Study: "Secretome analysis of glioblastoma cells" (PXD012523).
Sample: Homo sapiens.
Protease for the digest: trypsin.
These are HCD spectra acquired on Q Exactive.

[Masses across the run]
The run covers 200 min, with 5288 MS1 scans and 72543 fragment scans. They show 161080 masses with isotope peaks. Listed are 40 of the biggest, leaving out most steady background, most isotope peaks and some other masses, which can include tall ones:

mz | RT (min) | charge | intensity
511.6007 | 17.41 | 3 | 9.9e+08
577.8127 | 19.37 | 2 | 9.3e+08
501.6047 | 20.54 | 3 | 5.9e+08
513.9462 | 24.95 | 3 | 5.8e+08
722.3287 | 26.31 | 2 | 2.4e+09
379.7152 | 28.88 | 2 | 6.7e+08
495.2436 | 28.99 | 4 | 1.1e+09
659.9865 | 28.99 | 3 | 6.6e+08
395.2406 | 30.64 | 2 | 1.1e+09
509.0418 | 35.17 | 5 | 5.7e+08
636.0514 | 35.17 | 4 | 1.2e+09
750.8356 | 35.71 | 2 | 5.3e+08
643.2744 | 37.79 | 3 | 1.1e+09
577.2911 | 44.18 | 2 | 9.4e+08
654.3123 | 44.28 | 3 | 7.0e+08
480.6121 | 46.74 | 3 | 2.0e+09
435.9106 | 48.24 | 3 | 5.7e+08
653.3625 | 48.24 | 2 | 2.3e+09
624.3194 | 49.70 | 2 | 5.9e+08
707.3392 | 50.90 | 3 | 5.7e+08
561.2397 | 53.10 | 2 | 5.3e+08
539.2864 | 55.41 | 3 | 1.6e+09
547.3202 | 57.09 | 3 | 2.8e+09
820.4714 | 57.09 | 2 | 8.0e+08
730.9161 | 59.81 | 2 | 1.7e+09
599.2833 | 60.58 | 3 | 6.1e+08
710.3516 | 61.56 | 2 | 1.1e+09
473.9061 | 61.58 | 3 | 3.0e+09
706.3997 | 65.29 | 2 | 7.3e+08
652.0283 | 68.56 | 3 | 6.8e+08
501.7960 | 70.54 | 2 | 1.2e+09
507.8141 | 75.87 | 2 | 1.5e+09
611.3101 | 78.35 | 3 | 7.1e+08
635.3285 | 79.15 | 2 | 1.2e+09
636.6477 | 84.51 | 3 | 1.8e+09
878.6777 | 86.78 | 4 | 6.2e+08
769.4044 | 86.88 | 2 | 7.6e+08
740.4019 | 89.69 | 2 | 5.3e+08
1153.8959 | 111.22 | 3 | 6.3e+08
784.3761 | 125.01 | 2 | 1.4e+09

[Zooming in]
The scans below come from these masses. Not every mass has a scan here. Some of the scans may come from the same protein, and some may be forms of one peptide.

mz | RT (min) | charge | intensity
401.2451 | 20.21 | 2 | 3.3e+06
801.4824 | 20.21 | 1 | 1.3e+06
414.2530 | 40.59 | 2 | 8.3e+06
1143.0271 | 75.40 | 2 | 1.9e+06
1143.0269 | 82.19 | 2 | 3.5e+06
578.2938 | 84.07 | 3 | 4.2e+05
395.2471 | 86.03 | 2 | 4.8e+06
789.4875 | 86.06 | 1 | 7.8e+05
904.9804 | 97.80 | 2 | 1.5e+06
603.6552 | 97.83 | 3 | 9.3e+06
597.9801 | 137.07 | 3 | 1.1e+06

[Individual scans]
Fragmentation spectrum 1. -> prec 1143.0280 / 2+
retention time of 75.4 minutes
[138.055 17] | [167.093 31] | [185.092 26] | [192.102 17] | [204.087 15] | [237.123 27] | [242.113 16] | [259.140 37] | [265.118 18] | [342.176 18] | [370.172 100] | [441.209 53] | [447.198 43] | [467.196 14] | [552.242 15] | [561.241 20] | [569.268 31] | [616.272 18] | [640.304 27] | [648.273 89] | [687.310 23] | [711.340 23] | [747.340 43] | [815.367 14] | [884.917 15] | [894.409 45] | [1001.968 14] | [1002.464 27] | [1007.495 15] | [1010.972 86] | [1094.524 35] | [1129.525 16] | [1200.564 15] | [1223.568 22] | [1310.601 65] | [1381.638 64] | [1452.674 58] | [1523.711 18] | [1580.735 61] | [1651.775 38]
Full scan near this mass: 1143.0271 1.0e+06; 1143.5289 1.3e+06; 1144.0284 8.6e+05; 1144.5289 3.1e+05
Suggested sequence: YTPSGQAGAAASESLFVSNH(+57.02)AY 0.70 / another sequence or form 0.30
Explained peaks: 370.172 (internal PSGQ) | 648.273 (y5) | 1010.972 (y20^2+) | 1310.601 (y11) | 1381.638 (y12) | 1580.735 (y15) | 1452.674 (y13) | 441.209 (internal PSGQA) | 894.409 (y7) | 447.198 (y3) | 747.340 (y6) | 1651.775 (y16) | 1094.524 (y9) | 237.123 (a2) | 1002.464 (y20-NH3^2+) | 185.092 (internal PS) | 687.310 (b7-H2O) | 1223.568 (y10) | 561.241 (y4) | 265.118 (b2) | 616.272 (b6-H2O) | 1523.711 (y14) | 242.113 (internal PSG) | 1007.495 (y8) | 467.196 (internal SNH(+57.02)A) | 815.367 (b9-H2O) | 1001.968 (y20-H2O^2+)

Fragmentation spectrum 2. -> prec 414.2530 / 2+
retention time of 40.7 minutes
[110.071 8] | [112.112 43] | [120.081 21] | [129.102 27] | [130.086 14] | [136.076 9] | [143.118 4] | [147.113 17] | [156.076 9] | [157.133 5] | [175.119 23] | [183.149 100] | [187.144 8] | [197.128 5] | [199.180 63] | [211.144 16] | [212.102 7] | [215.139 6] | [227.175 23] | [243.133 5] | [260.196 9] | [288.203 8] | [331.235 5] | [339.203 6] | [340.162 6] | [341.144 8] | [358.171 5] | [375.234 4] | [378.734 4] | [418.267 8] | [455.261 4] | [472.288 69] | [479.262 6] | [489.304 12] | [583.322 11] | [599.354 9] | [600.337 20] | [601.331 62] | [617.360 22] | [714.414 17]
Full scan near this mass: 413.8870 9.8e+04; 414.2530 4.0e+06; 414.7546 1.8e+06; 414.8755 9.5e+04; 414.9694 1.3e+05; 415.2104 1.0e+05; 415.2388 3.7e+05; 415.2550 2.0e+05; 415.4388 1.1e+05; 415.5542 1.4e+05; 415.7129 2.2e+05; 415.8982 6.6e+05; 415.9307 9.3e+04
Suggested sequence: (+26.02)-ALQASALK 0.80 / another sequence or form 0.20
Explained peaks: 183.149 (a2) | 129.102 (y1-H2O) | 617.360 (y6) | 600.337 (y6-NH3) | 147.113 (y1) | 211.144 (b2) | 130.086 (y1-NH3) | 489.304 (y5) | 599.354 (y6-H2O) | 260.196 (y2) | 418.267 (y4) | 479.262 (b5-H2O) | 339.203 (b3) | 358.171 (internal QASA) | 331.235 (y3)

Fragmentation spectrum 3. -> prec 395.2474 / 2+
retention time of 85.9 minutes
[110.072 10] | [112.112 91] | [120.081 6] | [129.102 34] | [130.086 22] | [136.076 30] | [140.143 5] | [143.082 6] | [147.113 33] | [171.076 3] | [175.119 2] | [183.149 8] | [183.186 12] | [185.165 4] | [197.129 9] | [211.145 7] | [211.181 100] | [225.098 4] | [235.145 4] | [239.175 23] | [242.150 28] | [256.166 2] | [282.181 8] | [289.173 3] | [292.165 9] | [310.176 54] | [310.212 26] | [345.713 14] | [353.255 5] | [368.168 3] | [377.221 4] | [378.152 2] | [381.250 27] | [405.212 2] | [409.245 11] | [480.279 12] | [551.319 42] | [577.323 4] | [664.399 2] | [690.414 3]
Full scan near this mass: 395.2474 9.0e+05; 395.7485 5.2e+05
Suggested sequence: (+26.02)-VLAAVYK 0.85 / another sequence or form 0.15
Explained peaks: 211.181 (a2) | 310.176 (y2) | 551.319 (y5) | 129.102 (y1-H2O) | 147.113 (y1) | 136.076 (immonium Y) | 242.150 (internal AAV) | 381.250 (b4) | 310.212 (b3) | 239.175 (b2) | 130.086 (y1-NH3) | 480.279 (y4) | 409.245 (y3) | 292.165 (y2-H2O) | 143.082 (internal AA) | 353.255 (a4) | 664.399 (y6) | 256.166 (internal LAA) | 405.212 (internal AAVY)

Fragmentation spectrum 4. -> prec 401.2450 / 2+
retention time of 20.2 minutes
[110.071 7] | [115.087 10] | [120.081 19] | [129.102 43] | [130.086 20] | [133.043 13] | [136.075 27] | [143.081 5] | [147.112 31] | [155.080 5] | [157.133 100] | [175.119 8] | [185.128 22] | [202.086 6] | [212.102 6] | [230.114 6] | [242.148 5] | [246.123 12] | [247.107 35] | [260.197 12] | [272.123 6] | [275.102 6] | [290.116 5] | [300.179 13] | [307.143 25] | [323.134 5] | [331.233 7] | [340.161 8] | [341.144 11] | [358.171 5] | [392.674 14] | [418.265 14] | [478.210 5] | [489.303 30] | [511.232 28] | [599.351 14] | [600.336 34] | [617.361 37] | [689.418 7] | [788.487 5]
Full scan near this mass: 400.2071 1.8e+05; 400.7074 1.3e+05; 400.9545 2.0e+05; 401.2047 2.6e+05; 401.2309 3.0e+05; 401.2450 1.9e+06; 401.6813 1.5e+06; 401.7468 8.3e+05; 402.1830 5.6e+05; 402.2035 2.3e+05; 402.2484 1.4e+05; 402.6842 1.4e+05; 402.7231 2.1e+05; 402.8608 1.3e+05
Suggested sequence: ALQASALK 0.99
Explained peaks: 157.133 (a2) | 129.102 (y1-H2O) | 617.361 (y6) | 600.336 (y6-NH3) | 147.112 (y1) | 489.303 (y5) | 185.128 (b2) | 130.086 (y1-NH3) | 599.351 (y6-H2O) | 418.265 (y4) | 300.179 (y6-H2O^2+) | 260.197 (y2) | 331.233 (y3) | 230.114 (internal ASA) | 212.102 (internal ASA-H2O) | 242.148 (internal LQ) | 358.171 (internal QASA)

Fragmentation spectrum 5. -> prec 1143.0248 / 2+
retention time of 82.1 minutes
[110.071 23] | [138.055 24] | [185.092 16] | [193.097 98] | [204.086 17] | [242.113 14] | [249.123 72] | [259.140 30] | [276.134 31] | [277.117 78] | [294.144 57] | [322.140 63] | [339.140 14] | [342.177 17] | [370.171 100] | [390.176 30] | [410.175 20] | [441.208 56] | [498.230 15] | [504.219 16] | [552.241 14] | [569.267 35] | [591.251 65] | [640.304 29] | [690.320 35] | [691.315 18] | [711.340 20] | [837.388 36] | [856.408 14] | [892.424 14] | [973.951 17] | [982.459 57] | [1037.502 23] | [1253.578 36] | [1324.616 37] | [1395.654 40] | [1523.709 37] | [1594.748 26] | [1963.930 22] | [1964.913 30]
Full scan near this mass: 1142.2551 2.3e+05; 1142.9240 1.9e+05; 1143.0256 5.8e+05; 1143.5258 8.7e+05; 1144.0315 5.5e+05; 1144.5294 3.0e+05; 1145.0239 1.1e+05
Suggested sequence: (+57.02)-YTPSGQAGAAASESLFVSNHAY 0.65 / another sequence or form 0.35
Explained peaks: 370.171 (internal PSGQ) | 193.097 (a1) | 591.251 (y5) | 322.140 (b2) | 982.459 (y20^2+) | 294.144 (a2) | 441.208 (internal PSGQA) | 1395.654 (y13) | 1523.709 (y15) | 1324.616 (y12) | 837.388 (y7) | 1253.578 (y11) | 690.320 (y6) | 390.176 (y3) | 1594.748 (y16) | 110.071 (immonium H) | 1037.502 (y9) | 410.175 (internal SNHA) | 973.951 (y20-NH3^2+) | 504.219 (y4) | 185.092 (internal PS) | 498.230 (internal PSGQAG) | 339.140 (internal SNH) | 242.113 (internal PSG)

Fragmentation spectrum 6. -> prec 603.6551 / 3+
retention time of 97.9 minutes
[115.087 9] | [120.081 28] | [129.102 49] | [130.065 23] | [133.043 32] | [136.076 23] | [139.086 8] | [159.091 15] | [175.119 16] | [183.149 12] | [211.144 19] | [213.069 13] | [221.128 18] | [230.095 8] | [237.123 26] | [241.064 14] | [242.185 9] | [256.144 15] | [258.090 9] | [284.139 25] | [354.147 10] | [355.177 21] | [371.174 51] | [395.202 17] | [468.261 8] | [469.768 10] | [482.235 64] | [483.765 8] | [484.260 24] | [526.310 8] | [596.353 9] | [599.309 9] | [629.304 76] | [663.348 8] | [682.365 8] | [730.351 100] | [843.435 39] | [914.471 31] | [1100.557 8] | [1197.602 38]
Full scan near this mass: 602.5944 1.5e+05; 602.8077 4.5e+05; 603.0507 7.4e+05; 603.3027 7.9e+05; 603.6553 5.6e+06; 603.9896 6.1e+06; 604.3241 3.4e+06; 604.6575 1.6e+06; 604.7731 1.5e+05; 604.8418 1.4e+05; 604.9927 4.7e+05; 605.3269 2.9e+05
Suggested sequence: C(+57.02)PLLKPWALTFSYGR 0.99
Explained peaks: 730.351 (y6) | 629.304 (y5) | 482.235 (y4) | 371.174 (b3) | 843.435 (y7) | 1197.602 (y10) | 133.043 (a1) | 914.471 (y8) | 120.081 (immonium F) | 284.139 (internal PW) | 484.260 (b4) | 136.076 (immonium Y) | 355.177 (internal PWA) | 211.144 (internal PL) | 395.202 (y3) | 175.119 (y1) | 159.091 (immonium W) | 256.144 (internal PW-CO) | 183.149 (internal PL-CO) | 242.185 (internal LK) | 258.090 (b2) | 599.309 (y10^2+) | 663.348 (y11^2+) | 230.095 (a2) | 483.765 (b8^2+) | 1100.557 (y9) | 468.261 (internal PWAL)

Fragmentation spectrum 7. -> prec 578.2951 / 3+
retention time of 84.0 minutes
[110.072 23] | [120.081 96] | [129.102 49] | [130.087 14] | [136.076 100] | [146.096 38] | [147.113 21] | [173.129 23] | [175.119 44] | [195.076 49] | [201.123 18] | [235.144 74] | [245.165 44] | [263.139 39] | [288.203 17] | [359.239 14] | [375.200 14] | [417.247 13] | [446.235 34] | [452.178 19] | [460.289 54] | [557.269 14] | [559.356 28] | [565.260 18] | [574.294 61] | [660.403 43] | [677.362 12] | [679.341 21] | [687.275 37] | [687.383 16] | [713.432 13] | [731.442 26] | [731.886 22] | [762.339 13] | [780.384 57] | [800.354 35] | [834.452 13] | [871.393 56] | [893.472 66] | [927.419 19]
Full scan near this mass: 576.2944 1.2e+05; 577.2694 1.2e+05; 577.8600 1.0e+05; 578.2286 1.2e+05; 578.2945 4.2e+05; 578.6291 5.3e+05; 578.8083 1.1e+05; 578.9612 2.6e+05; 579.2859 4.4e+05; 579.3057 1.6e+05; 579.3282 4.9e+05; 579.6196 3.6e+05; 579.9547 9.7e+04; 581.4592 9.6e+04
Suggested sequence: (+57.02)-FSHEEIAMATVTALR 0.35 / FSH(+57.02)EEIAMATVTALR 0.30 / another sequence or form 0.35
The peaks do not settle the modification site.
Explained peaks under the best match: 120.081 (immonium F) | 871.393 (b7) | 460.289 (y4) | 175.119 (y1) | 660.403 (y6) | 687.275 (b5) | 800.354 (b6) | 559.356 (y5) | 731.442 (y7) | 110.072 (immonium H) | 288.203 (y2) | 359.239 (y3) | 713.432 (y7-H2O)

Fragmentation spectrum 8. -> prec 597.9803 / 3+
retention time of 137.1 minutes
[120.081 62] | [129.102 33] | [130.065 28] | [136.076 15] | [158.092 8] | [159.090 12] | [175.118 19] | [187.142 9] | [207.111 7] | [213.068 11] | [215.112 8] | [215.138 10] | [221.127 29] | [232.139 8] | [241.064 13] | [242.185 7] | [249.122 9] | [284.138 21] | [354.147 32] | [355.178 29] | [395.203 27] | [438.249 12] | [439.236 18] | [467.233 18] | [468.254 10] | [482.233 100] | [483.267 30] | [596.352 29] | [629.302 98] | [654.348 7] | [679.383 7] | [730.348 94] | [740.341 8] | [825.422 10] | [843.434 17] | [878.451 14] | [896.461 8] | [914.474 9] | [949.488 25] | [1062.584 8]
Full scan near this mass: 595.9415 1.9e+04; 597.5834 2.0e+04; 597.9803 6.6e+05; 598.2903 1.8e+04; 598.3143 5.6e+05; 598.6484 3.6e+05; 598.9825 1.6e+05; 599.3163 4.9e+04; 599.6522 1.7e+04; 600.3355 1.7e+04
Compared with scan 6, the neutral mass is about 17.02 Da lighter. The peaks in common include scan 6's y1, y3, y4, y5, y6, y7 and y8. Shifted by that mass: scan 6's b2 to 241.064, b3 to 354.147, b4 to 467.233.
Suggested sequence: C(+39.99)PLLKPWALTFSYGR 0.75 / another sequence or form 0.25
Explained peaks: 482.233 (y4) | 629.302 (y5) | 730.348 (y6) | 120.081 (immonium F) | 354.147 (b3) | 483.267 (internal KPWA) | 221.127 (internal TF-CO) | 395.203 (y3) | 949.488 (b8) | 284.138 (internal PW) | 175.118 (y1) | 439.236 (a4) | 467.233 (b4) | 843.434 (y7) | 136.076 (immonium Y) | 878.451 (b7) | 241.064 (b2) | 159.090 (immonium W) | 213.068 (a2) | 215.138 (internal LT) | 825.422 (y7-H2O) | 914.474 (y8) | 187.142 (internal LT-CO) | 249.122 (internal TF) | 232.139 (y2) | 215.112 (y2-NH3) | 896.461 (y8-H2O) | 158.092 (y1-NH3) | 1062.584 (b9) | 242.185 (internal LK) | 654.348 (y11-H2O^2+)

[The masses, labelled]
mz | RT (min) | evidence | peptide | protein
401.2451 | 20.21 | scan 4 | ALQASALK | ALDOA
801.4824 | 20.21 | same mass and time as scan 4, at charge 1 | ALQASALK | ALDOA
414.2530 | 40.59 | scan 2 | (+26.02)-ALQASALK (uncertain) | ALDOA, if the peptide is right
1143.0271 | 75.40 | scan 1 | YTPSGQAGAAASESLFVSNH(+57.02)AY (uncertain) | ALDOA, if the peptide is right
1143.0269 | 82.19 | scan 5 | (+57.02)-YTPSGQAGAAASESLFVSNHAY (uncertain) | ALDOA, if the peptide is right
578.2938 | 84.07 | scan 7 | (+57.02)-FSHEEIAMATVTALR (only a guess) | ALDOA, if the peptide is right
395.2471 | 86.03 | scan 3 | (+26.02)-VLAAVYK | ALDOA (or a close relative)
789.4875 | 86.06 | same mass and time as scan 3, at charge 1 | (+26.02)-VLAAVYK | ALDOA (or a close relative)
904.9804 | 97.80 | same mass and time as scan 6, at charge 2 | C(+57.02)PLLKPWALTFSYGR | ALDOA
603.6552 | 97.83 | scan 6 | C(+57.02)PLLKPWALTFSYGR | ALDOA
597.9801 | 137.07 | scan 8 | C(+39.99)PLLKPWALTFSYGR (uncertain) | ALDOA, if the peptide is right

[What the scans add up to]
- Scans 3, 4 and 6: 3 peptides of Fructose-bisphosphate aldolase A (ALDOA, P04075). These scans cover residues 209-215 and 290-312 of its 364 residues. 1 of the peptides could also come from a close relative. Scans 1, 2, 5, 7 and 8 may belong here too.